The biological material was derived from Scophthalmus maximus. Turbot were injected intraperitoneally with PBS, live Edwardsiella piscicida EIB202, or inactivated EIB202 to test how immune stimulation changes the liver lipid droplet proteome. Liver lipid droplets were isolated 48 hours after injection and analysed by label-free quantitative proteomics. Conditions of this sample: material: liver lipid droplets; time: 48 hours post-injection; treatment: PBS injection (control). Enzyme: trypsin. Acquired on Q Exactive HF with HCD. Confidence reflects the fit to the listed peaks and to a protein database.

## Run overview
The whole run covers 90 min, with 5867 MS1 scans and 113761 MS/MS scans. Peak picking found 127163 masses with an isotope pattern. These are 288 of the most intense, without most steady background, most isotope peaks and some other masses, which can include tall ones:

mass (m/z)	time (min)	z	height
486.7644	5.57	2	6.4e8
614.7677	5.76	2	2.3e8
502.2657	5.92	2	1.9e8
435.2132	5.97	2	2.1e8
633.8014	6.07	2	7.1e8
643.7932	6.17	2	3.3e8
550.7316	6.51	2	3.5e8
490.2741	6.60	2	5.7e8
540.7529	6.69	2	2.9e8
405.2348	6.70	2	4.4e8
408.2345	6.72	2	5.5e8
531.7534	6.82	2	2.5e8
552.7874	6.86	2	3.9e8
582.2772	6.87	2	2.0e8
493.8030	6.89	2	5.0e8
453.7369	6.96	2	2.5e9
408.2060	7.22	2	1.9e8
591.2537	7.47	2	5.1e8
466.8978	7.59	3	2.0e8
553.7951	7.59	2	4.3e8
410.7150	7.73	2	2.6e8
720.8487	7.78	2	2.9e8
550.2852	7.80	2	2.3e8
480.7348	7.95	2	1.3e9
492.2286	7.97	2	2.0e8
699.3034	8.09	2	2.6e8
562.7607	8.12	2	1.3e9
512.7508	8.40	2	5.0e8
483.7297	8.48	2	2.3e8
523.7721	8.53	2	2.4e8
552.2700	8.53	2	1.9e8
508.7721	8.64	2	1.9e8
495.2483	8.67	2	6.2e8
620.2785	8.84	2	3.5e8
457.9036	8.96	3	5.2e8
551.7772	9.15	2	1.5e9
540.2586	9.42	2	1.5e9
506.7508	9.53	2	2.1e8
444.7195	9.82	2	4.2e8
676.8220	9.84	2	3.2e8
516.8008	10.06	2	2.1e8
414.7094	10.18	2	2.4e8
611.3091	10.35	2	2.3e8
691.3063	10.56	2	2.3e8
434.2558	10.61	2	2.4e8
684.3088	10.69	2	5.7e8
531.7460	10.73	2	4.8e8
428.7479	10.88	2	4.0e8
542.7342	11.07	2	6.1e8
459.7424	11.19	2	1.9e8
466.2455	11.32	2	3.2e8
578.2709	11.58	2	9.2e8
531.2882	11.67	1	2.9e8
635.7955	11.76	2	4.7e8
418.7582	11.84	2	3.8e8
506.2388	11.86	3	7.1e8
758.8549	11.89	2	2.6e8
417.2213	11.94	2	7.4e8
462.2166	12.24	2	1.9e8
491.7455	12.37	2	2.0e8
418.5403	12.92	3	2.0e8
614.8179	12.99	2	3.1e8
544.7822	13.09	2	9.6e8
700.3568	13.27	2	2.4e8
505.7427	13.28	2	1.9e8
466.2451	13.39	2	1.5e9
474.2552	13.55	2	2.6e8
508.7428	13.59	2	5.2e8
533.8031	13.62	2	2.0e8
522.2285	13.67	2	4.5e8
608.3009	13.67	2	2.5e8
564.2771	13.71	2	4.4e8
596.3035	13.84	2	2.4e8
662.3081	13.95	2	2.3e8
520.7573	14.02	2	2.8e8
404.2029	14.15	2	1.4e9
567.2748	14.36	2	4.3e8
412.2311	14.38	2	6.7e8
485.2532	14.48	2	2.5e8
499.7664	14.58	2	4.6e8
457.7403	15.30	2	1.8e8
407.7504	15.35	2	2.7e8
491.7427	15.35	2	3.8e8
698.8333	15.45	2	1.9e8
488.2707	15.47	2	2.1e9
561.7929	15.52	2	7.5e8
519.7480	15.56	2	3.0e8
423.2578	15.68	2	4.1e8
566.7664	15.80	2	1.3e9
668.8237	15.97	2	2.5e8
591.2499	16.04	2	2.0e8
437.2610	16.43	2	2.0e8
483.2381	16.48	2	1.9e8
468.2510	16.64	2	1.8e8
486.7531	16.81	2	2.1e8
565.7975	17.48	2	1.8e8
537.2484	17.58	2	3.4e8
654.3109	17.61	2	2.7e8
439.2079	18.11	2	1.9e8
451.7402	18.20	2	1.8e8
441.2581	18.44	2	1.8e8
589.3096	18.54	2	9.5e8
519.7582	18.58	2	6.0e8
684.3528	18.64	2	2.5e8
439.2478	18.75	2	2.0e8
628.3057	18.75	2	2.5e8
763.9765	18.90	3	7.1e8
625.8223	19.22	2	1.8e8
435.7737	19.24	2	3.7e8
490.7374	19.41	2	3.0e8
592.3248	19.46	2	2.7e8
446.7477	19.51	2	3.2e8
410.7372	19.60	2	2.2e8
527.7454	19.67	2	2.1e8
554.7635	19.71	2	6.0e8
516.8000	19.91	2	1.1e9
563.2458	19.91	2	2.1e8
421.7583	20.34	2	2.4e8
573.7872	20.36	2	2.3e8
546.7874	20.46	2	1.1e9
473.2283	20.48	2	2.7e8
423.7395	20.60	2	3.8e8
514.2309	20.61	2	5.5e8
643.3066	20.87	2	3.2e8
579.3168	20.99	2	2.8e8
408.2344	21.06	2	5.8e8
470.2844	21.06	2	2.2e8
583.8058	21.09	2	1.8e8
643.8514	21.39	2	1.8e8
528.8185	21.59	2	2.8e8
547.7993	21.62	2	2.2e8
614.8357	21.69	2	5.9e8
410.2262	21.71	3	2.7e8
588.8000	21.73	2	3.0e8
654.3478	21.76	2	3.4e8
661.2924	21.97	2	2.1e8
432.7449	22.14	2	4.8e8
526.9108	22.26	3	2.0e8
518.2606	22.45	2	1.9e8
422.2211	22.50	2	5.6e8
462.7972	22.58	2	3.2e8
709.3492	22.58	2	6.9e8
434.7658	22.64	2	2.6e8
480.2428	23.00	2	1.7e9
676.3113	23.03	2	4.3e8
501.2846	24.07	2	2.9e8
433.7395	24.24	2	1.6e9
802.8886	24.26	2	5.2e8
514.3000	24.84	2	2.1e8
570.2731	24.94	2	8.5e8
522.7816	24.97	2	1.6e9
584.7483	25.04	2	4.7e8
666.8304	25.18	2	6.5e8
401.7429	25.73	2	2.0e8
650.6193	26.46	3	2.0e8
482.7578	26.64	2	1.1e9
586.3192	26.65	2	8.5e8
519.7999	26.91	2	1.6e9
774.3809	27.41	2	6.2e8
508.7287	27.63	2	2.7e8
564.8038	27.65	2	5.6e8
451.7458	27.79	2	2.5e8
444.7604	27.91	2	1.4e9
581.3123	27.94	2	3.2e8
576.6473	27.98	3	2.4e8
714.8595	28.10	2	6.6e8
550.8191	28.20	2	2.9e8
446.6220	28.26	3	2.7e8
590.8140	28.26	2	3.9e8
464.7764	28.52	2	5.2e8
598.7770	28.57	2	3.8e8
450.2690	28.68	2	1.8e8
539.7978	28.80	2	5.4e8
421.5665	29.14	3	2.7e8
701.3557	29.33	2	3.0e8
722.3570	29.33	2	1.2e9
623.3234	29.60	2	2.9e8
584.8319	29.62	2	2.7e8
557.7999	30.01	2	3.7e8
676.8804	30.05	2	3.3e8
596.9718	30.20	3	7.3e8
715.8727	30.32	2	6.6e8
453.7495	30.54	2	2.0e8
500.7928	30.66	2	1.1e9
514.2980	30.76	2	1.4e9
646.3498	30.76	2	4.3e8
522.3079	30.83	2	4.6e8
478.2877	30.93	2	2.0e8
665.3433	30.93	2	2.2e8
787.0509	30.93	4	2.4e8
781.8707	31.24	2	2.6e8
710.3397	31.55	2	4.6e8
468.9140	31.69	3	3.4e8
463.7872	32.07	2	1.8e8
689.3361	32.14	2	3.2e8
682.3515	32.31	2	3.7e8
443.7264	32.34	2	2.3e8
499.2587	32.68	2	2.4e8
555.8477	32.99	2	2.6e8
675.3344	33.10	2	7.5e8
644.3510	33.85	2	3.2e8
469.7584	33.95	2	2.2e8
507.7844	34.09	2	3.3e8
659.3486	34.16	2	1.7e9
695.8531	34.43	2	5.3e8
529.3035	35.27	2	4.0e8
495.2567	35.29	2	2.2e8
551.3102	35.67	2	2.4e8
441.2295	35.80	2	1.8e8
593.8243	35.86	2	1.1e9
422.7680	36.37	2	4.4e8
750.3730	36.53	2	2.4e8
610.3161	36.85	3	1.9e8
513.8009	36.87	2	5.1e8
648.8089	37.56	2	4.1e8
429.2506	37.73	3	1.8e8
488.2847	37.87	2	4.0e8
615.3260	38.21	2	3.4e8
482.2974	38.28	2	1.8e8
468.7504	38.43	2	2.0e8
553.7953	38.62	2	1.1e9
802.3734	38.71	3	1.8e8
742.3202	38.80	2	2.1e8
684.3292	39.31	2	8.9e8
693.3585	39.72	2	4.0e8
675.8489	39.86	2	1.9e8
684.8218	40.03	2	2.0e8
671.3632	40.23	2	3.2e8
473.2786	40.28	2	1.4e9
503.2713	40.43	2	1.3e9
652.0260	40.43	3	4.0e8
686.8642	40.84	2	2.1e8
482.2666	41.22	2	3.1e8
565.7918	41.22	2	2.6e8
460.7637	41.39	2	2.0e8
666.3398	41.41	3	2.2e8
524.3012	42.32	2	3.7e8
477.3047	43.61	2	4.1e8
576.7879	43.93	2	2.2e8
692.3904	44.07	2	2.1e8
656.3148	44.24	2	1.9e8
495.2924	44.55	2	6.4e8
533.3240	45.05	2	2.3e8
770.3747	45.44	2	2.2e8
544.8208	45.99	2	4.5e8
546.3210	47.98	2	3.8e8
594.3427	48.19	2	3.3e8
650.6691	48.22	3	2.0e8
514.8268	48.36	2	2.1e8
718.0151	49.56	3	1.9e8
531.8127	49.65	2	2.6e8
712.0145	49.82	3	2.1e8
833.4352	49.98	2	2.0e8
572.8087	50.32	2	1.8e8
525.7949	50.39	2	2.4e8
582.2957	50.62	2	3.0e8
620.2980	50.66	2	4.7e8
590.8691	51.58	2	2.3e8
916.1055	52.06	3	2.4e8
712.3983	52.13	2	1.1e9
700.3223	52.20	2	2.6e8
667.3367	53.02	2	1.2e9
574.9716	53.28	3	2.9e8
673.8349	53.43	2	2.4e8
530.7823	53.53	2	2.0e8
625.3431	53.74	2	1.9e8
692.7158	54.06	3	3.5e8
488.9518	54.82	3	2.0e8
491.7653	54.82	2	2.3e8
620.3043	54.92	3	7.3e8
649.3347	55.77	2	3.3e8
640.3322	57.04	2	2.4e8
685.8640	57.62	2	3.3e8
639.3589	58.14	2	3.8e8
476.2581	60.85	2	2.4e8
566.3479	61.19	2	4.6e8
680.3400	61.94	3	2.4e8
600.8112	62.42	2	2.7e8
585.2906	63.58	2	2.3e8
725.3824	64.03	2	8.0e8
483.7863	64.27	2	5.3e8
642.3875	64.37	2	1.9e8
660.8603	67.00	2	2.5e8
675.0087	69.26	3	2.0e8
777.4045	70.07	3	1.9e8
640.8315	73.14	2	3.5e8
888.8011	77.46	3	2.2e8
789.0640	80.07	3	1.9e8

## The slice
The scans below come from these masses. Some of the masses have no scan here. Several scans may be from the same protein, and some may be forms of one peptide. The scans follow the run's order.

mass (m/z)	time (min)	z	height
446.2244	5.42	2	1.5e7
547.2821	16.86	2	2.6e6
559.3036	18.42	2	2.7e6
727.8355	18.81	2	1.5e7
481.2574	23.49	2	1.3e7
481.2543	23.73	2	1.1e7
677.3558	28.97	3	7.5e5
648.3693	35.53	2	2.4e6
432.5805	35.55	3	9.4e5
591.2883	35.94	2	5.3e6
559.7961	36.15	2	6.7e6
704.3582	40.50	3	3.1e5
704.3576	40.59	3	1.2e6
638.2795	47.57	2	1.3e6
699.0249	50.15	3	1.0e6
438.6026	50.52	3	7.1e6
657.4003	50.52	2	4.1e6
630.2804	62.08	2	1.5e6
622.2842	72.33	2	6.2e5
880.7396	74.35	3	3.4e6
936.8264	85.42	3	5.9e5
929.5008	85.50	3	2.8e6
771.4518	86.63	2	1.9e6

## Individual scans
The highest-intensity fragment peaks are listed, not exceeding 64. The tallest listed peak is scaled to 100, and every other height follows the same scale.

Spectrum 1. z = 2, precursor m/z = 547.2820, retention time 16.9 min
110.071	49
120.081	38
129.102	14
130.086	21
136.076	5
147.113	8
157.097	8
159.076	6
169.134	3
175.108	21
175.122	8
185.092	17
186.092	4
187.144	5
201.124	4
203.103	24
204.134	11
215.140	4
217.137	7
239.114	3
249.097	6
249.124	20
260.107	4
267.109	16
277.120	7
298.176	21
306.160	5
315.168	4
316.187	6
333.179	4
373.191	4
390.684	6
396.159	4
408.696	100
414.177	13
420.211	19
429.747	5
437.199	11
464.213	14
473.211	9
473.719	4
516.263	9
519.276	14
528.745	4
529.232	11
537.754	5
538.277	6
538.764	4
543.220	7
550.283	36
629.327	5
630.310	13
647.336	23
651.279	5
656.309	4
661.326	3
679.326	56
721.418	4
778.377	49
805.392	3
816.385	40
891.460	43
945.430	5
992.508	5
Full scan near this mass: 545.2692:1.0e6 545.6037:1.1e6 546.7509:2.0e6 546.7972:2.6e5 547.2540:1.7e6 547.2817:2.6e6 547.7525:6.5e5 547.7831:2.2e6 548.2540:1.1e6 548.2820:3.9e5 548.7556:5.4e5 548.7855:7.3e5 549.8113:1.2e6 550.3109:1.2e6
Fragment ions:
y1 +K 147.113
y2 +G 204.134
y3 +E 333.179
y4 +S 420.211
y5 +V 519.276
y6 +Q 647.336
y7 +M 778.377
y8 +L 891.460
y9 +T 992.508
b2 +TT 203.103
b3 +L 316.187
y1-H2O 129.102
y1-NH3 130.086
y3-H2O 315.168
y6-H2O 629.327
y6-NH3 630.310
b2-H2O 185.092
b3-H2O 298.176
a2 175.108
precursor-H2O^2 538.277
precursor-NH3^2 538.764
int. LMQ 373.191
Candidate: TTLMQVSEGK - 0.99
Protein: Acid ceramidase (asah1b, A0A8D3E664)

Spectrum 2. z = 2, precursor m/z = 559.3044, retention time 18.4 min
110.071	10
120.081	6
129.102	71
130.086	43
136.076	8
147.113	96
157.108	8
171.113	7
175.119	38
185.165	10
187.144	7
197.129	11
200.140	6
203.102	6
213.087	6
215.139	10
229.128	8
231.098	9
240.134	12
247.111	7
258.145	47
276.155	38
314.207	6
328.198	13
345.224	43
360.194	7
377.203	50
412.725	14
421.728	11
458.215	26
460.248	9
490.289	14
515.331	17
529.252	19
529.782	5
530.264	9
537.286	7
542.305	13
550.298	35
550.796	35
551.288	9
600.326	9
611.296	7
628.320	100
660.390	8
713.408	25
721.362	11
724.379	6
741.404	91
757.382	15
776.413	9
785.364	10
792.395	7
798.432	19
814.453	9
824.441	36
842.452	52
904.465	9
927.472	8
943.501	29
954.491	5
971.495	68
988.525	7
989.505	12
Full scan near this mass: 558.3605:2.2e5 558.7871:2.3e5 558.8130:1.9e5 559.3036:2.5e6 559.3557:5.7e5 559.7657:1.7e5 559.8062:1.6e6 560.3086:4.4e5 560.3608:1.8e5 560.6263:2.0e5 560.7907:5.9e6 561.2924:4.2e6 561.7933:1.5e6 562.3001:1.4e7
Fragment ions:
y1 +K 147.113
y2 +E 276.155
y3 +T 377.203
y4 +I 490.289
y6 +AV 660.390
b3 +RWD 458.215
b4 +A 529.252
b5 +V 628.320
b6 +I 741.404
b7 +T 842.452
b7^2 421.728
b8 +E 971.495
y1-H2O 129.102
y1-NH3 130.086
y2-H2O 258.145
b5-NH3 611.296
b6-NH3 724.379
b7-H2O 824.441
b7-H2O^2 412.725
a5 600.326
a6 713.408
a7 814.453
a8 943.501
precursor-H2O^2 550.298
precursor-NH3^2 550.796
int. AV 171.113
int. IT-CO 187.144
int. IT-H2O 197.129
int. TE-CO 203.102
int. TE-H2O 213.087
int. IT 215.139
int. TE 231.098
int. VIT 314.207
Candidate: RWDAVITEK - 0.99
Protein: Acid ceramidase (asah1b, A0A8D3E664)

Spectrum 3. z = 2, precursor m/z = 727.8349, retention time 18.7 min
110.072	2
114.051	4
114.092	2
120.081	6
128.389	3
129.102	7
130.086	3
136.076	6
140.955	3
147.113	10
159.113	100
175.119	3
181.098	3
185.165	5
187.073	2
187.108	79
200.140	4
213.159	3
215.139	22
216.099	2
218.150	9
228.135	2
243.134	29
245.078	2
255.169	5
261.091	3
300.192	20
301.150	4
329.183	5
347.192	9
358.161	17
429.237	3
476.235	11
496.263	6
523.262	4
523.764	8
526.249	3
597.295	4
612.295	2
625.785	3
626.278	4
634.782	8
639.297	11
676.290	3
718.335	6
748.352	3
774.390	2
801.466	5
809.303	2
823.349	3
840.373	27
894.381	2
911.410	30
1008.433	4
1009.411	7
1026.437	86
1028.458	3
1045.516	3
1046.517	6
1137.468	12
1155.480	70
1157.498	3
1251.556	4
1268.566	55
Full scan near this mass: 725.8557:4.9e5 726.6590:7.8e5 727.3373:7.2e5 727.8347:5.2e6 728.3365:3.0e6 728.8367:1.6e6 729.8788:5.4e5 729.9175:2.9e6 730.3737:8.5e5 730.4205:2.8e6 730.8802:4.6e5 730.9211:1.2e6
Fragment ions:
y1 +K 147.113
y2 +A 218.150
y3 +E 347.192
y4 +E 476.235
y5 +Y 639.297
y7 +NS 840.373
y8 +A 911.410
y9 +D 1026.437
y10 +E 1155.480
y11 +L 1268.566
y11^2 634.782
b2 +SV 187.108
b3 +L 300.192
b4 +E 429.237
y1-H2O 129.102
y1-NH3 130.086
y2-H2O 200.140
y3-H2O 329.183
y7-NH3 823.349
y8-NH3 894.381
y9-H2O 1008.433
y9-NH3 1009.411
y10-H2O 1137.468
y11-H2O^2 625.785
y11-NH3^2 626.278
b5-H2O 526.249
a2 159.113
int. VL-CO 185.165
int. VL 213.159
int. LE-CO 215.139
int. LE 243.134
int. ED 245.078
int. LED 358.161
Imm-Y 136.076
Candidate: SVLEDANSYEEAK - 0.99
Protein: Acid ceramidase (asah1b, A0A8D3E664)

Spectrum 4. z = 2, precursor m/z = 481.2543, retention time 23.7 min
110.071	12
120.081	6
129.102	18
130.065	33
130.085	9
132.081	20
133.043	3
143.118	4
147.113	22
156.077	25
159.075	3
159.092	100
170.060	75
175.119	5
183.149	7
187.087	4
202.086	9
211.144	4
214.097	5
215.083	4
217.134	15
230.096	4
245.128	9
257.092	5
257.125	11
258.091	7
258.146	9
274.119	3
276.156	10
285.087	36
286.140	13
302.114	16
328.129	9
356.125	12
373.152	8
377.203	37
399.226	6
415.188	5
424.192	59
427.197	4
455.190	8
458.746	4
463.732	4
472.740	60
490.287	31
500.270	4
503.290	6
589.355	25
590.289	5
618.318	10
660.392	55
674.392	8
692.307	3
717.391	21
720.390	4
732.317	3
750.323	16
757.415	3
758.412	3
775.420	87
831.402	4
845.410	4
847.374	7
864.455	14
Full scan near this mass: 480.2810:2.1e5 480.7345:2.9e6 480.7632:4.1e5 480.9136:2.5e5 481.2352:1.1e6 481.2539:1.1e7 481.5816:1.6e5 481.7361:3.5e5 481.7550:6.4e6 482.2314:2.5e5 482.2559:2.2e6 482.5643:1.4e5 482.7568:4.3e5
Compared with scan 2, the neutral mass is about 156.10 Da lighter. Recurring here: scan 2's y1, y2, y3, y4 and y6. Moved by the same mass: scan 2's b3 to 302.114 (b2 here), b4 to 373.152 (b3 here).
Fragment ions:
y1 +K 147.113
y2 +E 276.156
y3 +T 377.203
y4 +I 490.287
y5 +V 589.355
y6 +A 660.392
y7 +D 775.420
b2 +WD 302.114
b3 +A 373.152
y1-H2O 129.102
y1-NH3 130.085
y2-H2O 258.146
y7-H2O 757.415
a2 274.119
precursor-NH3^2 472.740
int. DAV 286.140
int. DAVI 399.226
Imm-W 159.092
Candidate: WDAVITEK - 0.99
Protein: Acid ceramidase (asah1b, A0A8D3E664)
Likely also present: PFVDIQSR/2 at m/z 481.26, with y1 175.119, b2 245.128, y4 503.290, y5 618.318, y6 717.391, y7 864.455

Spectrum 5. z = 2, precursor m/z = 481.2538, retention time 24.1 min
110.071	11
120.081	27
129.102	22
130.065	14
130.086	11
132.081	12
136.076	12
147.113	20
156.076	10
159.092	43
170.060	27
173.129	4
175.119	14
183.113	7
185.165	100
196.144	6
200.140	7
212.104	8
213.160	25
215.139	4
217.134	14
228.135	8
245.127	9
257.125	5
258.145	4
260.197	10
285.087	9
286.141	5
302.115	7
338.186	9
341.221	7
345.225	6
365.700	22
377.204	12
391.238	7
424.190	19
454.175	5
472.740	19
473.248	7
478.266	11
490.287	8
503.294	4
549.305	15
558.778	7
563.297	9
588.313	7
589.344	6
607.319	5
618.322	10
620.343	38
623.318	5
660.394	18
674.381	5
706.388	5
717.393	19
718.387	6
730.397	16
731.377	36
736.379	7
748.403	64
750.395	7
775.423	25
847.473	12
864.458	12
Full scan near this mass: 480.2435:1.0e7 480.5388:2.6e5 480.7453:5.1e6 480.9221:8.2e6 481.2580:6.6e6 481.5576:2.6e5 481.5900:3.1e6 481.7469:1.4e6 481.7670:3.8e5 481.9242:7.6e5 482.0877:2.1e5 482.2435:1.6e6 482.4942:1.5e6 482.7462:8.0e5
Same precursor as scan 4 and at about the same time. Recurring here: scan 4's b2, y1, y3, y4, y6 and y7.
Fragment ions:
y1 +K 147.113
y3 +TE 377.204
y4 +I 490.287
y6 +AV 660.394
y7 +D 775.423
b2 +WD 302.115
y1-H2O 129.102
y1-NH3 130.086
y2-H2O 258.145
precursor-NH3^2 472.740
Imm-W 159.092
Candidate: WDAVITEK - 0.98
Protein: Acid ceramidase (asah1b, A0A8D3E664)
Likely also present: LVQAASMLK/2 at m/z 480.78, with b2 213.160, y2 260.197, b3 341.221, y3 391.238, y5 549.305, y6 620.343, y7 748.403, y8 847.473

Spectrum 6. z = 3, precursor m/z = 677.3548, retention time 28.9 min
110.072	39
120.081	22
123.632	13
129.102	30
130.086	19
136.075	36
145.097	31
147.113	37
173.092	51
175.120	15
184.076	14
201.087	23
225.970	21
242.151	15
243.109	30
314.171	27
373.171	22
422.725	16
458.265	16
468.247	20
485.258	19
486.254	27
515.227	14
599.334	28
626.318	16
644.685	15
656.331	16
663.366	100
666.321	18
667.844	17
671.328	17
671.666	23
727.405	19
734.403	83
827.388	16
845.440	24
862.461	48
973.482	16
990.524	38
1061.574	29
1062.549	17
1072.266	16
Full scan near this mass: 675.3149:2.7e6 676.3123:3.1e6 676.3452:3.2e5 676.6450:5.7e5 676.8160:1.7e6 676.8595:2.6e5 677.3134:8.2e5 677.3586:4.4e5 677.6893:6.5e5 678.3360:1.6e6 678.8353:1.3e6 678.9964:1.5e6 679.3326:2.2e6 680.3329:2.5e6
Fragment ions:
y1 +K 147.113
y7 663.366
y8 +A 734.403
y9 +Q 862.461
y10 +Q 990.524
y11 +A 1061.574
b2 +TA 173.092
b4 +AE 373.171
b5 +L 486.254
b6 +L 599.334
b7 +Q 727.405
y1-H2O 129.102
y1-NH3 130.086
y9-NH3 845.440
y9-H2O^2 422.725
y10-NH3 973.482
b5-H2O 468.247
a2 145.097
precursor-NH3^3 671.666
int. AE 201.087
int. LQ 242.151
int. QN 243.109
int. AEL 314.171
Candidate: TAAELLQNQAQQAGGSTTLK - 0.99
Protein: Putative NF-kappa-B-repressing factor (SMAX5B_009411, A0A2U9C5H4)

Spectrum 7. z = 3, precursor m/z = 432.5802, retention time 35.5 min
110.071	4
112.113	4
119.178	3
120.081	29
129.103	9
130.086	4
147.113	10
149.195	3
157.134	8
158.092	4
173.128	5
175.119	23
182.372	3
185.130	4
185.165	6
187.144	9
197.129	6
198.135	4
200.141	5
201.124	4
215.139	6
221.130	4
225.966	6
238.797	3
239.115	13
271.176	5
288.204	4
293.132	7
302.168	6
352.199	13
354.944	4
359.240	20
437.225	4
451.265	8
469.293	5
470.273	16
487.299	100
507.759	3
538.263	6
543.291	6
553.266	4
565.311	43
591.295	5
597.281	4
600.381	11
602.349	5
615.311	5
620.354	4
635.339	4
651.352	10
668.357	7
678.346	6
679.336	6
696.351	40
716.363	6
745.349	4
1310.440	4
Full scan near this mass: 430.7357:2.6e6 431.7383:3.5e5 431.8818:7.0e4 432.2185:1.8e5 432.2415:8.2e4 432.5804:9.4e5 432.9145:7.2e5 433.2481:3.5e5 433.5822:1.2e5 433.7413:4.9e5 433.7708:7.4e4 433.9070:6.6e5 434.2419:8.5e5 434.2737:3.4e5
Fragment ions:
y1 +R 175.119
y2 +I 288.204
y3 +A 359.240
y4 +Q 487.299
y5 +I 600.381
b2 +TH 239.115
b3 +L 352.199
b4 +V 451.265
b5 +N 565.311
b6 +M 696.351
y1-NH3 158.092
y2-NH3 271.176
y4-NH3 470.273
b6-H2O 678.346
a6 668.357
int. AI-CO 157.134
int. AI 185.130
Imm-H 110.071
Candidate: THLVNMIQAIR - 0.99
Protein: Acid ceramidase (asah1b, A0A8D3E664)

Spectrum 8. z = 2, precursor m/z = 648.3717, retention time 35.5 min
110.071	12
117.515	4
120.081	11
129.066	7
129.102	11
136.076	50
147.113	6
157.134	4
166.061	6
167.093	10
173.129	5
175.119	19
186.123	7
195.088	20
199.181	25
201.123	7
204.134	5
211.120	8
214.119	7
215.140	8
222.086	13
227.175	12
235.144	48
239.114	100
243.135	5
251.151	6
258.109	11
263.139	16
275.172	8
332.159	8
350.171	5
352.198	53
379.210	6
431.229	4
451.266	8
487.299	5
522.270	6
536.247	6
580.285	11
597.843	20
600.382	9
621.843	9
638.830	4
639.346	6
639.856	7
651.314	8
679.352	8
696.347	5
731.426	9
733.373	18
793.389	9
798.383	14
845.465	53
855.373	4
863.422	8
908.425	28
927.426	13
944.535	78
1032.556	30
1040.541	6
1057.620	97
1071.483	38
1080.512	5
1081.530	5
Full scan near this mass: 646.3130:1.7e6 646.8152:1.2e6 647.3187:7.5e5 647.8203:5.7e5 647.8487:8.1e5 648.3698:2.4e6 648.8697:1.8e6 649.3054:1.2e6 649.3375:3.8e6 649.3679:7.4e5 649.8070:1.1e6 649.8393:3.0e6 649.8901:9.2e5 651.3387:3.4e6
The same neutral mass as scan 7, in a different charge state and at about the same time. Recurring here: that scan's b2, b3, b4, b6, y1, y4 and y5.
Fragment ions:
y1 +R 175.119
y4 +QAI 487.299
y5 +I 600.382
y6 +M 731.426
y7 +N 845.465
y8 +V 944.535
y9 +L 1057.620
y10^2 +H 597.843
b2 +TH 239.114
b3 +L 352.198
b4 +V 451.266
b6 +NM 696.347
a2 211.120
precursor-NH3^2 639.856
int. VN-CO 186.123
int. VN 214.119
int. HL 251.151
Imm-H 110.071
Candidate: THLVNMIQAIR - 0.90
Protein: Acid ceramidase (asah1b, A0A8D3E664)

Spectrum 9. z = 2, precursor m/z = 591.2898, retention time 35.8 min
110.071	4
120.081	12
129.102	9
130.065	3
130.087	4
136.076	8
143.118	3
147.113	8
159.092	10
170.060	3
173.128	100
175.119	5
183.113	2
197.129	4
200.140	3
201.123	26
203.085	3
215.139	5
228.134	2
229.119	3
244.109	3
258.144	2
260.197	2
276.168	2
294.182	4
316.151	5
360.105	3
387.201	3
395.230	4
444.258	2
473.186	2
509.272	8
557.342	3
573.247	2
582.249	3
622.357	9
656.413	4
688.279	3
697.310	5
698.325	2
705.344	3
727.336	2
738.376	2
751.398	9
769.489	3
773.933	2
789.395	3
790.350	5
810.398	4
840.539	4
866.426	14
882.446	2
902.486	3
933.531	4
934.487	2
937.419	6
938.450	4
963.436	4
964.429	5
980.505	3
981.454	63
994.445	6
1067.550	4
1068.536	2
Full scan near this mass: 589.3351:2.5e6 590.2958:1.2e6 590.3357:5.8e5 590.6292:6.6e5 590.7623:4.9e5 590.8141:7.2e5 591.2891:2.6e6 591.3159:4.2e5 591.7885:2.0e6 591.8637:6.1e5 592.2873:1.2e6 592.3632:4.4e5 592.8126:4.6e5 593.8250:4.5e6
Fragment ions:
y1 +K 147.113
y2 +F 294.182
y3 +T 395.230
y4 +N 509.272
y5 +L 622.357
y6 +E 751.398
y7 +D 866.426
y8 +D 981.454
b2 +SL 201.123
b3 +D 316.151
y1-H2O 129.102
y1-NH3 130.087
y8-H2O 963.436
y8-NH3 964.429
b2-H2O 183.113
a2 173.128
int. LN-CO 200.140
int. LN 228.134
int. LD 229.119
int. DDE 360.105
int. LDDE 473.186
Imm-F 120.081
Candidate: SLDDELNTFK - 0.99
Protein: Putative NF-kappa-B-repressing factor (SMAX5B_009411, A0A2U9C5H4)
Likely also present: ITQALVLAPTR/2 at m/z 591.87, with y1 175.119, b2 215.139, y2 276.168, y4 444.258, y5 557.342, y6 656.413, y7 769.489

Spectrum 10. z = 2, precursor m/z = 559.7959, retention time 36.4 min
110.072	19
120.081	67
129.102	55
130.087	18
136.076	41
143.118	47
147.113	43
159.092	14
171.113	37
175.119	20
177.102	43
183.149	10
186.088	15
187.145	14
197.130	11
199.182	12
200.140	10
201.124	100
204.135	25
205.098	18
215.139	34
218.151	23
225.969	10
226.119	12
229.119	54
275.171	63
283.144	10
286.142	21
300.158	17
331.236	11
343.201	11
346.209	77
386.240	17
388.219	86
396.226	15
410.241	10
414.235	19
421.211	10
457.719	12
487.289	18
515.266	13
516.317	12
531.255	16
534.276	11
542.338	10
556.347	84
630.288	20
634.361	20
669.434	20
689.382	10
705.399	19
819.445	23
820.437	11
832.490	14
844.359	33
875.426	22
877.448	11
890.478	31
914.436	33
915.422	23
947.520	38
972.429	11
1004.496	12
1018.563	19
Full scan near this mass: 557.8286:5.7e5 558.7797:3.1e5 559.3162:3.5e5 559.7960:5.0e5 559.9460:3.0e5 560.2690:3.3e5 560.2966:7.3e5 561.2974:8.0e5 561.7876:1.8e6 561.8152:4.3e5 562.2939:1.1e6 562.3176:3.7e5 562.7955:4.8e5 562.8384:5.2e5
Fragment ions:
y1 +K 147.113
y2 +G 204.135
y4 +PS 388.219
y5 +V 487.289
y6 +F 634.361
y7 +A 705.399
y8 +N 819.445
y9 +A 890.478
b2 +DL 229.119
b3 +A 300.158
y1-H2O 129.102
y1-NH3 130.087
a2 201.124
Imm-F 120.081
Candidate: DLANAFVPSGK - 0.99
Protein: Acid ceramidase (asah1b, A0A8D3E664)

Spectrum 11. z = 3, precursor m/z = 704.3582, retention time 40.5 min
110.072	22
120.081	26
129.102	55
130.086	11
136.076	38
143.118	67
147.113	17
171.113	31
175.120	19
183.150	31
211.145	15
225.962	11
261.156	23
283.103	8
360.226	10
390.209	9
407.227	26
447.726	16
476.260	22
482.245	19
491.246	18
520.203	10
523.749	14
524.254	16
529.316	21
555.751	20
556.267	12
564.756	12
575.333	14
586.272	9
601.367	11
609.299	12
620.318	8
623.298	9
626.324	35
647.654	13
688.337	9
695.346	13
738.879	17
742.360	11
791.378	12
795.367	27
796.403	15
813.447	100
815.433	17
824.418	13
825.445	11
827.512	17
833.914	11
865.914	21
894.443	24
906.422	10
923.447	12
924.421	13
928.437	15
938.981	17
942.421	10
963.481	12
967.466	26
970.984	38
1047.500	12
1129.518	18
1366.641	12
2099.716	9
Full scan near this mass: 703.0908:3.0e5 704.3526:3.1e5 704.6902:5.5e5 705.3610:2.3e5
Fragment ions:
y1 +K 147.113
y2 +N 261.156
y3 +V 360.226
y5 +QL 601.367
y7 +PD 813.447
y7^2 407.227
y12 1366.641
y16^2 865.914
y18^2 +PL 970.984
y18^3 647.654
b2 +AV 171.113
y1-H2O 129.102
y1-NH3 130.086
y16-CH4SO^2 833.914
y18-CH4SO^2 938.981
a2 143.118
int. PLAGH 476.260
int. PLAGHV 575.333
Imm-H 110.072
Imm-F 120.081
Candidate: AVPLAGHVGFDSM(ox)PDQLVNK - 0.90
Protein: Putative NF-kappa-B-repressing factor (SMAX5B_009411, A0A2U9C5H4)

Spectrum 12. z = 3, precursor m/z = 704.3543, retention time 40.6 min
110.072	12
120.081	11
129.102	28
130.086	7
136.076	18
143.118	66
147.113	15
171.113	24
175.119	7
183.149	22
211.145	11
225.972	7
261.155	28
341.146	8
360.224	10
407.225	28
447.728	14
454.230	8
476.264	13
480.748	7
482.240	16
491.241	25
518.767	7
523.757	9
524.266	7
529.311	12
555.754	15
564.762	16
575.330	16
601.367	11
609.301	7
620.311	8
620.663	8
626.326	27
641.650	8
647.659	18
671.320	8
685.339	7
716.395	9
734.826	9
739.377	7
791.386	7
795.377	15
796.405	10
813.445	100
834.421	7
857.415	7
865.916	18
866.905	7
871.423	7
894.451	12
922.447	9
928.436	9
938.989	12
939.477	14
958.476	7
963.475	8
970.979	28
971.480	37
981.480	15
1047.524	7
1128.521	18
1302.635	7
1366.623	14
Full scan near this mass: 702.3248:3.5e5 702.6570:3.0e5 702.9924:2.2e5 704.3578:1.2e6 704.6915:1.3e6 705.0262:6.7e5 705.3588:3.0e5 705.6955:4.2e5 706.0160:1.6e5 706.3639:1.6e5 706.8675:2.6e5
Same precursor as scan 11 and at about the same time. Shared peaks include scan 11's y3, y5, y7, y7^2, y12, y16^2, y18^2 and y18^3.
Fragment ions:
y1 +K 147.113
y2 +N 261.155
y3 +V 360.224
y5 +QL 601.367
y6 +D 716.395
y7 +P 813.445
y7^2 407.225
y8^2 +M(ox) 480.748
y9 +S 1047.524
y9^2 524.266
y12 +GFD 1366.623
y16^2 865.916
y17^2 +L 922.447
y18^2 +P 970.979
y18^3 647.659
b2 +AV 171.113
y1-H2O 129.102
y1-NH3 130.086
y7-NH3 796.405
y12-CH4SO 1302.635
a2 143.118
int. PL-CO 183.149
int. PL 211.145
int. PDQ 341.146
int. PDQL 454.230
int. PLAGH 476.264
int. PLAGHV 575.330
Imm-H 110.072
Imm-F 120.081
y18^2 isotope 971.480
Candidate: AVPLAGHVGFDSM(ox)PDQLVNK - 0.90
Protein: Putative NF-kappa-B-repressing factor (SMAX5B_009411, A0A2U9C5H4)

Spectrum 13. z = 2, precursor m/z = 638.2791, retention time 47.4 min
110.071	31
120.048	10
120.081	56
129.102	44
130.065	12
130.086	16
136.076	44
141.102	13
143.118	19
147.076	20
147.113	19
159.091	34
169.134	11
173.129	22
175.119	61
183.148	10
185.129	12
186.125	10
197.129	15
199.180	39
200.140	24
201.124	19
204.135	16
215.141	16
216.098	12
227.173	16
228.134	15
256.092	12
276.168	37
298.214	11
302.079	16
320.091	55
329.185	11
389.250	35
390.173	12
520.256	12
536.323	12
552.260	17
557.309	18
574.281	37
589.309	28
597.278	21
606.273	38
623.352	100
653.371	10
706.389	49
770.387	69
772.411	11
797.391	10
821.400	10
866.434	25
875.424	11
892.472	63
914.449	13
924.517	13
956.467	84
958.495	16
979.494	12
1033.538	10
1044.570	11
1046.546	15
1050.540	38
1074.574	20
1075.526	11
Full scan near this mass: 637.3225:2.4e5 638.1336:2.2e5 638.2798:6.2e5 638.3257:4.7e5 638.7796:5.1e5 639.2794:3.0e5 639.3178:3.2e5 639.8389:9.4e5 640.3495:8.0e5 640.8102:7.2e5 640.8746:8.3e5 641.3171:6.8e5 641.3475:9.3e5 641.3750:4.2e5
Fragment ions:
y1 +R 175.119
y2 +T 276.168
y3 +L 389.250
y4 +F 536.323
y5 +S 623.352
y6 +M(ox) 770.387
y7 +W 956.467
y8^2 +M(ox) 552.260
b3 +DGM(ox) 320.091
y6-CH4SO 706.389
y7-CH4SO 892.472
y8-CH4SO^2 520.256
b3-CH4SO 256.092
b3-H2O 302.079
Imm-F 120.081
Imm-W 159.091
Candidate: DGM(ox)WM(ox)SFLTR - 0.99
Protein: Acid ceramidase (asah1b, A0A8D3E664)

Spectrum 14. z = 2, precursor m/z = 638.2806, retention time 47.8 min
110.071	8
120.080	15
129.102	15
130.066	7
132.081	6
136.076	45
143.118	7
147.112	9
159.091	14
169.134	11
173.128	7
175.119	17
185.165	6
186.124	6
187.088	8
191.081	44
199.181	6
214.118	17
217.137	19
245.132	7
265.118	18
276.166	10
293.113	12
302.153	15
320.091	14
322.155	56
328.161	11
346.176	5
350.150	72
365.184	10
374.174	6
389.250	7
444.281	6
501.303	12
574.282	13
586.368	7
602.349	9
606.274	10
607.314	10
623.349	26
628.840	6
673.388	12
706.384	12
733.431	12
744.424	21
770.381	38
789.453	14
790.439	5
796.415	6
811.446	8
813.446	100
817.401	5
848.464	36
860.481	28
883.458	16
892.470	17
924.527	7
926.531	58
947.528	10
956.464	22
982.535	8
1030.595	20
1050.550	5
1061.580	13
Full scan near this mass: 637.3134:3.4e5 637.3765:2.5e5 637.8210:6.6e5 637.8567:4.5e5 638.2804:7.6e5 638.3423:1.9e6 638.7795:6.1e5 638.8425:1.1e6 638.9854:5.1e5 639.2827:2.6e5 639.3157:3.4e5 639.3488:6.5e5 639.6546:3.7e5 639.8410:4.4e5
The same precursor as scan 13 and at about the same time. Recurring here: scan 13's b3, y1, y2, y3, y5, y6 and y7.
Fragment ions:
y1 +R 175.119
y2 +T 276.166
y3 +L 389.250
y5 +SF 623.349
y6 +M(ox) 770.381
y7 +W 956.464
b3 +DGM(ox) 320.091
y6-CH4SO 706.384
y7-CH4SO 892.470
precursor-CH4SO^2 606.274
Imm-F 120.080
Imm-W 159.091
Candidate: DGM(ox)WM(ox)SFLTR - 0.90
Protein: Acid ceramidase (asah1b, A0A8D3E664)
Likely also present: VNNVDFANIIR/2 at m/z 637.85, with b2 214.118, b3 328.161, y5 586.368, y6 733.431, y7 848.464, y8 947.528

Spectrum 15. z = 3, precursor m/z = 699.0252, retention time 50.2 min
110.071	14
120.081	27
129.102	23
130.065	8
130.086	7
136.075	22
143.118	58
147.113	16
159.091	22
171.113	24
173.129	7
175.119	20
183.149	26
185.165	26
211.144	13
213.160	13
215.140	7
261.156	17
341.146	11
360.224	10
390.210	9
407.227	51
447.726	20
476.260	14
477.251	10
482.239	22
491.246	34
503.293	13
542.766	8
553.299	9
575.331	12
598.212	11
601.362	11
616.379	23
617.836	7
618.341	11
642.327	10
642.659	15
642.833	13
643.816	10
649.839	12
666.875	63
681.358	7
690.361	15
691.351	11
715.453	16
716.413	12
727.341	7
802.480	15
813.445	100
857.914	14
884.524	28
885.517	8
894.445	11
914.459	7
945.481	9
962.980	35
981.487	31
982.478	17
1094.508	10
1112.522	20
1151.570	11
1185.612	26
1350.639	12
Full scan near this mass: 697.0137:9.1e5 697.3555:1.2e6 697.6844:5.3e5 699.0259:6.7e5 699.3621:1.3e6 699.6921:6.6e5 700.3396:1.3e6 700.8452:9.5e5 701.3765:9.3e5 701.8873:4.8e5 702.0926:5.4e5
Relative to scan 12, this peptide measures about 15.99 Da lighter. Recurring here: that scan's b2, y1, y2, y3, y5, y7 and y7^2. Moved by the same mass, divided by the ion's charge: scan 12's y12 to 1350.639, y16^2 to 857.914, y17^2 to 914.459, y18^2 to 962.980, y18^3 to 642.327.
Fragment ions:
y1 +K 147.113
y2 +N 261.156
y3 +V 360.224
y5 +QL 601.362
y7 +PD 813.445
y7^2 407.227
y12 1350.639
y16^2 857.914
y17^2 +L 914.459
y18^2 +P 962.980
y18^3 642.327
b2 +AV 171.113
y1-H2O 129.102
y1-NH3 130.086
a2 143.118
int. PDQ 341.146
int. PLAGH 476.260
int. PDQLV 553.299
int. PLAGHV 575.331
Imm-H 110.071
Imm-F 120.081
y18^3 isotope 642.659
Candidate: AVPLAGHVGFDSMPDQLVNK - 0.99
Protein: Putative NF-kappa-B-repressing factor (SMAX5B_009411, A0A2U9C5H4)

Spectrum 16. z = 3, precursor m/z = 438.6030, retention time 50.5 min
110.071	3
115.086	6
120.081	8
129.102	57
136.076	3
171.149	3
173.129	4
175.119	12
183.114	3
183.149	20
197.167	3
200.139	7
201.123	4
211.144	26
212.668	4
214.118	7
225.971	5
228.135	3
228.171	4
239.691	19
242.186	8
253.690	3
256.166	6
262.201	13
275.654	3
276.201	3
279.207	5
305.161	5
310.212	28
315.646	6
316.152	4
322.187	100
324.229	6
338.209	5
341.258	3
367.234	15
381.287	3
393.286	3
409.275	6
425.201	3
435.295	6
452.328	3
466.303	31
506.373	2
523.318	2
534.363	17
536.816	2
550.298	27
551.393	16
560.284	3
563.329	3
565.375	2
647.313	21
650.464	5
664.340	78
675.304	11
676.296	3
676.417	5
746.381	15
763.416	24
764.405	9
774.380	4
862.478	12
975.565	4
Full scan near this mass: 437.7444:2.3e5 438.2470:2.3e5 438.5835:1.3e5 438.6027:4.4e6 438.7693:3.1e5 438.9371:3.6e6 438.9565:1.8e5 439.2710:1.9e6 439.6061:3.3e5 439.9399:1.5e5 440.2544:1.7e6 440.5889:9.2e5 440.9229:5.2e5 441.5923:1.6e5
Fragment ions:
y1 +R 175.119
y2 +F 322.187
y4 +LD 550.298
y4^2 275.654
y5 +N 664.340
y6 +V 763.416
y7 +V 862.478
y8 +L 975.565
y9^2 +P 536.816
b2 +LK 242.186
b4 +PL 452.328
b5 +V 551.393
b5^2 276.201
b6 +V 650.464
y2-NH3 305.161
y5-NH3 647.313
y6-NH3 746.381
b4-NH3 435.295
b5-NH3 534.363
int. PL-CO 183.149
int. NL-CO 200.139
int. PL 211.144
int. VN 214.118
int. NL 228.135
int. PLV 310.212
Imm-F 120.081
Candidate: LKPLVVNLDFR - 0.98
Protein: Acid ceramidase (asah1b, A0A8D3E664)

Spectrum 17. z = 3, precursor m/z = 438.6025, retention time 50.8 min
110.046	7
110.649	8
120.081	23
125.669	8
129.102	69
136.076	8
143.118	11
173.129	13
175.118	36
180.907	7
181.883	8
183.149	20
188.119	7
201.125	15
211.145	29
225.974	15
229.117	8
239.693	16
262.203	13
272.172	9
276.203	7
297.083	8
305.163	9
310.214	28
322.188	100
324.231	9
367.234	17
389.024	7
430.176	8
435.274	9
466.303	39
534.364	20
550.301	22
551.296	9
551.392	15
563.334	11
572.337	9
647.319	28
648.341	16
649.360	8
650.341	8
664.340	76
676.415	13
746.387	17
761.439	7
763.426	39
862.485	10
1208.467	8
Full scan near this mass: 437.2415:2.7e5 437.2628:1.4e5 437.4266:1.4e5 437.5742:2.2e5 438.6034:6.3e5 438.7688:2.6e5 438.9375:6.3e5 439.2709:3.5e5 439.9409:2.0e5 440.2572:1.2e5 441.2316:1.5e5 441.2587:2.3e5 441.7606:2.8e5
The same precursor as scan 16 and at about the same time. The peaks in common include that scan's b5, b5^2, y1, y2, y4, y5 and y7.
Fragment ions:
y1 +R 175.118
y2 +F 322.188
y4 +LD 550.301
y5 +N 664.340
y7 +VV 862.485
b5 551.392
b5^2 276.203
y2-NH3 305.163
y5-NH3 647.319
y6-NH3 746.387
b5-NH3 534.364
int. PL-CO 183.149
int. LD-CO 201.125
int. PL 211.145
int. LD 229.117
int. PLV 310.214
Imm-F 120.081
Candidate: LKPLVVNLDFR - 0.98
Protein: Acid ceramidase (asah1b, A0A8D3E664)

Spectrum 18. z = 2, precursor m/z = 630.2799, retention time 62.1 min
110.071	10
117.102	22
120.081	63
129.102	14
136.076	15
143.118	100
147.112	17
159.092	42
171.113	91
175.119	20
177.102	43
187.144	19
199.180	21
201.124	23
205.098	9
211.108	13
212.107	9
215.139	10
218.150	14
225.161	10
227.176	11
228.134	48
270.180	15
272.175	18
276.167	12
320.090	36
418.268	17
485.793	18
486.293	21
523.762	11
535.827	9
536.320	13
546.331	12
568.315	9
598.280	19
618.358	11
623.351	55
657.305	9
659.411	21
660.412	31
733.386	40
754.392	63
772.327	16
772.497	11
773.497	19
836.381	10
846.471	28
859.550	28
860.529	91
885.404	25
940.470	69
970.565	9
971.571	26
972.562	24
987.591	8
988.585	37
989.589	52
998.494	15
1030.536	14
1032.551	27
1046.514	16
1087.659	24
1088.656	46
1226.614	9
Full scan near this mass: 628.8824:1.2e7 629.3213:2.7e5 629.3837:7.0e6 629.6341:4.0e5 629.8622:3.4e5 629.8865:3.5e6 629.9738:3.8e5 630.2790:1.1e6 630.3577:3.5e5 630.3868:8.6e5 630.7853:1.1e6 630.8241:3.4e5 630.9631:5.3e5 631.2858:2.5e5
Compared with scan 13, this peptide measures about 16.00 Da lighter. Recurring here: that scan's b3, y1, y2, y4 and y5. Moved by the same mass: that scan's y6 to 754.392, y7 to 940.470.
Fragment ions:
y1 +R 175.119
y2 +T 276.167
y4 +FL 536.320
y5 +S 623.351
y6 +M 754.392
y7 +W 940.470
b3 +DGM(ox) 320.090
precursor-CH4SO^2 598.280
Imm-F 120.081
Imm-W 159.092
Candidate: DGM(ox)WMSFLTR - 0.99
Protein: Acid ceramidase (asah1b, A0A8D3E664)
Likely also present: AVVQSLLQSLAK/2 at m/z 628.88, with y1 147.112, b2 171.113, y2 218.150, b3 270.180, y4 418.268, y6 659.411, y7 772.497, y9 987.591

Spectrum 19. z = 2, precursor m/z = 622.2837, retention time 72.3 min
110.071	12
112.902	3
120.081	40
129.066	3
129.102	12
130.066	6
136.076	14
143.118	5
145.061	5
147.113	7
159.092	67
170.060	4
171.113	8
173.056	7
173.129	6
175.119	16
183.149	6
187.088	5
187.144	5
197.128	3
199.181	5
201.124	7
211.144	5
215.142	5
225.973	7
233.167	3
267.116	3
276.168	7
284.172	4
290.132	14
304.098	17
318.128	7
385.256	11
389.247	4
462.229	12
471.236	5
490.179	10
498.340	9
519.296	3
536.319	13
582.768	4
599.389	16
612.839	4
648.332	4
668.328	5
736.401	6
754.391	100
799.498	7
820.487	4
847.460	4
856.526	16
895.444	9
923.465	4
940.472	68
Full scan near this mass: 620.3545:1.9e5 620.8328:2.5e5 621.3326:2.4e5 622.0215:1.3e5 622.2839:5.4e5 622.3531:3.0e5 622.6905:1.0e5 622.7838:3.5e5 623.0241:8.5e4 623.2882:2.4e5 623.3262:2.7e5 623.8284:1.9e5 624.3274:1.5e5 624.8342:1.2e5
Compared with scan 18, the neutral mass is about 15.99 Da lighter. Shared peaks include that scan's y1, y2, y4, y6 and y7. Moved by the same mass: that scan's b3 to 304.098.
Fragment ions:
y1 +R 175.119
y2 +T 276.168
y3 +L 389.247
y4 +F 536.319
y6 +MS 754.391
y7 +W 940.472
b2 +DG 173.056
b3 +M 304.098
b4 +W 490.179
y4-NH3 519.296
y7-NH3^2 462.229
a2 145.061
int. MW-CO 290.132
int. MW 318.128
Imm-F 120.081
Imm-W 159.092
Candidate: DGMWMSFLTR - 0.99
Protein: Acid ceramidase (asah1b, A0A8D3E664)
Likely also present: LSHSWGLNLGSLTLPLR/3 at m/z 622.02, with b2 201.124, y3 385.256, y4 498.340, y5 599.389, y8 856.526, b8 895.444

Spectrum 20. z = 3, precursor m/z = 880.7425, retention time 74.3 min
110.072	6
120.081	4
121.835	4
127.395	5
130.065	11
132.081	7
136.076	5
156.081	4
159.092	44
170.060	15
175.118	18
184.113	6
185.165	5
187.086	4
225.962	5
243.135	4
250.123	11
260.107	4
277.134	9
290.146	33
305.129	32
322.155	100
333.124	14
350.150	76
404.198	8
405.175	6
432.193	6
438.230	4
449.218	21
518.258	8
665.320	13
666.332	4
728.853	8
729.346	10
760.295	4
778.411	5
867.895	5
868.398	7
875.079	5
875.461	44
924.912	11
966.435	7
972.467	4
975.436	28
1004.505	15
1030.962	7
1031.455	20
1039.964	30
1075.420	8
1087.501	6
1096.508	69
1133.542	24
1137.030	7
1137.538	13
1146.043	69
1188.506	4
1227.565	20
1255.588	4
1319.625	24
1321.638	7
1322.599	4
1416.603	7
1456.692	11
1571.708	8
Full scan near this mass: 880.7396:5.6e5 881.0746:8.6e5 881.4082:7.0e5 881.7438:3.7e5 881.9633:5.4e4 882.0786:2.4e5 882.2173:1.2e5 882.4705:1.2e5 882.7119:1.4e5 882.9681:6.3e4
Fragment ions:
y1 +R 175.118
y2 +D 290.146
y3 +D 405.175
y4 +L 518.258
y5 +F 665.320
y6 +L 778.411
y7 +P 875.461
y7^2 438.230
y8 +E 1004.505
y9 +E 1133.542
y10 +W 1319.625
y11 +H 1456.692
y11^2 728.853
y12 +D 1571.708
y13^2 +Y 867.895
y14^2 +N 924.912
y15^2 +T 975.436
y16^2 +E 1039.964
y17^2 +L 1096.508
y18^2 +V 1146.043
y19^2 +Y 1227.565
b2 +WY 350.150
b3 +V 449.218
y15-H2O^2 966.435
y16-H2O^2 1030.962
y16-NH3^2 1031.455
y17-H2O^2 1087.501
y18-H2O^2 1137.030
y18-NH3^2 1137.538
a2 322.155
precursor-NH3^3 875.079
int. LE 243.135
Imm-H 110.072
Imm-F 120.081
Imm-Y 136.076
Imm-W 159.092
y13^2 isotope 868.398
Candidate: WYVLETNYDHWEEPLFLDDR - 0.99
Protein: Acid ceramidase (asah1b, A0A8D3E664)

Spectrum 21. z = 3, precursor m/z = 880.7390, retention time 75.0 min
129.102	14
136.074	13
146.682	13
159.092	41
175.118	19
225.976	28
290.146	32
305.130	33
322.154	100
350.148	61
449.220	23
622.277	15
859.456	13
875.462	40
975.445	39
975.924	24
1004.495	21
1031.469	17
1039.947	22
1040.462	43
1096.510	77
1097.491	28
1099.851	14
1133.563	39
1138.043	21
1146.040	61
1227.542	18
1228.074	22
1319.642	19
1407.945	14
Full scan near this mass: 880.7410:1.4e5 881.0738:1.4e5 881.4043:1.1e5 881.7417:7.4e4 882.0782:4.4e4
Same precursor as scan 20. Shared peaks include scan 20's y8, y9, y10, y15^2, y16^2, y17^2, y18^2 and y19^2.
Fragment ions:
y1 +R 175.118
y2 +D 290.146
y7 875.462
y8 +E 1004.495
y9 +E 1133.563
y10 +W 1319.642
y15^2 975.445
y16^2 +E 1039.947
y17^2 +L 1096.510
y18^2 +V 1146.040
y19^2 +Y 1227.542
b2 +WY 350.148
b3 +V 449.220
a2 322.154
Imm-Y 136.074
Imm-W 159.092
Candidate: WYVLETNYDHWEEPLFLDDR - 0.99
Protein: Acid ceramidase (asah1b, A0A8D3E664)

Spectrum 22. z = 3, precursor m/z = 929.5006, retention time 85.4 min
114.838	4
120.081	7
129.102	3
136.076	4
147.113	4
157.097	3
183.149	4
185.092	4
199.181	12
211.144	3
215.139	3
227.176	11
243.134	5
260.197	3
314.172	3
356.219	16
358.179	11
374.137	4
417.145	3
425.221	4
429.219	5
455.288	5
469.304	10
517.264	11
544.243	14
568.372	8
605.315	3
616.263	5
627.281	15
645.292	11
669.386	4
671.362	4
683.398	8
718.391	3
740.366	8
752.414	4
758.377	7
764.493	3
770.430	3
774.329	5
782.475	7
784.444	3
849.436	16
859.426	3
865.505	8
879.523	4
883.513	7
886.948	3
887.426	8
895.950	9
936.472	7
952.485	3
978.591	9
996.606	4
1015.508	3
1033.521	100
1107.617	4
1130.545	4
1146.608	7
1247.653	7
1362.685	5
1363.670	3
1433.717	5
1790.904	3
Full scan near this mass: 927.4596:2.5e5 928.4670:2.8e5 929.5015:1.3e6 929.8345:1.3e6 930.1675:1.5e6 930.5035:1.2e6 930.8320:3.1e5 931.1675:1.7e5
Fragment ions:
y1 +K 147.113
y2 +I 260.197
y5 +SEE 605.315
y7 +PF 849.436
y7^2 425.221
y8 +S 936.472
y9 +P 1033.521
y9^2 517.264
y10 +L 1146.608
y11 +T 1247.653
y12 +D 1362.685
y13 +A 1433.717
y16 +PIM(ox) 1790.904
y16^2 895.950
y17^2 +L 952.485
b2 +LI 227.176
b3 +E 356.219
b4 +L 469.304
b5 +V 568.372
b6 +D 683.398
b8 +VT 883.513
b9 +L 996.606
y1-H2O 129.102
y9-H2O 1015.508
y16-H2O^2 886.948
b8-H2O 865.505
b9-H2O 978.591
a2 199.181
int. PS-CO 157.097
int. LP-CO 183.149
int. PS 185.092
int. LP 211.144
int. TL 215.139
int. IE 243.134
int. VDV 314.172
int. PIM(ox) 358.179
int. PIM(ox)A 429.219
int. IELV 455.288
int. PIM(ox)AD 544.243
int. PIM(ox)ADT 645.292
Imm-F 120.081
Candidate: LIELVDVTLPIM(ox)ADTLPSPFSEEIK - 0.99
Protein: Acid ceramidase (asah1b, A0A8D3E664)

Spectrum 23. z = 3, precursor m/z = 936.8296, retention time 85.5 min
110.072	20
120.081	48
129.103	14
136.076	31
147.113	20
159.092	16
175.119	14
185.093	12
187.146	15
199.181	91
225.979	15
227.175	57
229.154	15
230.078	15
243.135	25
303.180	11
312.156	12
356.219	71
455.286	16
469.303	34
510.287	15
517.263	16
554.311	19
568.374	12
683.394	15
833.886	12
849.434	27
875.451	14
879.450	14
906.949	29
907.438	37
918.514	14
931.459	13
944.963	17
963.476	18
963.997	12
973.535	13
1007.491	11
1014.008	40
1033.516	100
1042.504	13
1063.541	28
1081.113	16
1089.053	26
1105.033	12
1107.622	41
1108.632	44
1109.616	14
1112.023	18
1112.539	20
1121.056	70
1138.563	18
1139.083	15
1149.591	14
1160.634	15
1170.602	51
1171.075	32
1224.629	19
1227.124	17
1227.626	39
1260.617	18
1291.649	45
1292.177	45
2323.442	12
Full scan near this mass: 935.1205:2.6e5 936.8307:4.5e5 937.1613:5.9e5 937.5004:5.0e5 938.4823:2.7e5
Fragment ions:
y1 +K 147.113
y7 849.434
y9 +PS 1033.516
y9^2 517.263
y16^2 906.949
y17^2 +L 963.476
y18^2 +T 1014.008
y19^2 +V 1063.541
y20^2 +D 1121.056
y21^2 +V 1170.602
y22^2 +L 1227.124
y23^2 +E 1291.649
b2 +LI 227.175
b3 +E 356.219
b4 +L 469.303
b5 +V 568.374
b6 +D 683.394
y1-H2O 129.103
y20-CH4SO^2 1089.053
y20-NH3^2 1112.539
a2 199.181
int. PS 185.093
int. IE 243.135
int. IELV 455.286
Imm-F 120.081
y22^2 isotope 1227.626
Candidate: LIELVDVTLPIM(ox)ADTLPSPFSEEIK, carrying a sodium ion in place of a proton (+21.982 Da) at an undetermined site - 0.40
Protein: Acid ceramidase (asah1b, A0A8D3E664), if the peptide is right

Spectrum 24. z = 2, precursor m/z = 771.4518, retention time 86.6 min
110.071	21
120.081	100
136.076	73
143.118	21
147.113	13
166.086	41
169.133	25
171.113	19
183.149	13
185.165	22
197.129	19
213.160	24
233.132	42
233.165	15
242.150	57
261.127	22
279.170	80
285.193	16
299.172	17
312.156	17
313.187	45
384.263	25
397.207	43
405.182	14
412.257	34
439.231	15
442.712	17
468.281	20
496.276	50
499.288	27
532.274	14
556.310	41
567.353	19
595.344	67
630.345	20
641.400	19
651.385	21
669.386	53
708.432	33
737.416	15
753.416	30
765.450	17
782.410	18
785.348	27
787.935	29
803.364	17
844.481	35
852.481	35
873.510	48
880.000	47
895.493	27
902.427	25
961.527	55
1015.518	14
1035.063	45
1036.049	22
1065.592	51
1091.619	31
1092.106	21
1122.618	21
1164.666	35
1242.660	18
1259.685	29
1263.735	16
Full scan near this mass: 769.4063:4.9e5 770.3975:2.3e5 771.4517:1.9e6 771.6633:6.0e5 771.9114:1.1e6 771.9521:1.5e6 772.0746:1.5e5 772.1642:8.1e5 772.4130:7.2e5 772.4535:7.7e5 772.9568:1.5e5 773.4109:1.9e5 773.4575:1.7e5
Fragment ions:
y1 +F 166.086
y2 +L 279.170
y8 873.510
b2 +GI 171.113
b3 +A 242.150
b4 +A 313.187
b5 +V 412.257
b6 +S 499.288
b7 +G 556.310
b8 +I 669.386
b12 1065.592
b13 +V 1164.666
b14 +V 1263.735
b8-H2O 651.385
a2 143.118
a4 285.193
a5 384.263
a8 641.400
int. PLGE 397.207
int. PLGEV 496.276
int. PLGEVV 595.344
Imm-F 120.081
Candidate: GIAAVSGIPLGEVVLF - 0.99
Protein: Acid ceramidase (asah1b, A0A8D3E664)

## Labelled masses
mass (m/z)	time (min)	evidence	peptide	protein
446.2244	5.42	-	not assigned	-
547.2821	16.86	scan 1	TTLMQVSEGK	asah1b
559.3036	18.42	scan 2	RWDAVITEK	asah1b
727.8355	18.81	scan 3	SVLEDANSYEEAK	asah1b
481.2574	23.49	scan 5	WDAVITEK	asah1b
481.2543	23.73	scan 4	WDAVITEK	asah1b
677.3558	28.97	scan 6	TAAELLQNQAQQAGGSTTLK	Putative NF-kappa-B-repressing factor (A0A2U9C5H4)
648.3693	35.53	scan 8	THLVNMIQAIR	asah1b
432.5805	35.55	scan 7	THLVNMIQAIR	asah1b
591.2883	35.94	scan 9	SLDDELNTFK	Putative NF-kappa-B-repressing factor (A0A2U9C5H4)
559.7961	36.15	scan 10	DLANAFVPSGK	asah1b
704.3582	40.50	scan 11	AVPLAGHVGFDSM(ox)PDQLVNK	Putative NF-kappa-B-repressing factor (A0A2U9C5H4)
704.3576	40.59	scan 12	AVPLAGHVGFDSM(ox)PDQLVNK	Putative NF-kappa-B-repressing factor (A0A2U9C5H4)
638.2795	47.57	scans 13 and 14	DGM(ox)WM(ox)SFLTR	asah1b
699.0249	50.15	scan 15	AVPLAGHVGFDSMPDQLVNK	Putative NF-kappa-B-repressing factor (A0A2U9C5H4)
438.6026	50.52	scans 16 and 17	LKPLVVNLDFR	asah1b
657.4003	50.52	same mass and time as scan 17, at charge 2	LKPLVVNLDFR	asah1b
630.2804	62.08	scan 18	DGM(ox)WMSFLTR	asah1b
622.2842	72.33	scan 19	DGMWMSFLTR	asah1b
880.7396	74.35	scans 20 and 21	WYVLETNYDHWEEPLFLDDR	asah1b
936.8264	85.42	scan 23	LIELVDVTLPIM(ox)ADTLPSPFSEEIK + a sodium ion in place of a proton (+21.982 Da) (site open) (only a guess)	asah1b, if the peptide is right
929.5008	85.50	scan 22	LIELVDVTLPIM(ox)ADTLPSPFSEEIK	asah1b
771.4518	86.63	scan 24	GIAAVSGIPLGEVVLF	asah1b

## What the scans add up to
- Scans 1, 2, 3, 4, 5, 7, 8, 10, 13, 14, 16, 17, 18, 19, 20, 21, 22 and 24: 11 peptides of Acid ceramidase (asah1b, A0A8D3E664). These scans cover residues 90-98, 100-162, 211-221, 274-296, 343-362 and 400-409 of its 424 residues. Scan 23 may belong here too.
- Scans 6, 9, 11, 12 and 15: 3 peptides of Putative NF-kappa-B-repressing factor (SMAX5B_009411, A0A2U9C5H4). These scans cover residues 16-35, 388-397 and 401-420 of its 1227 residues.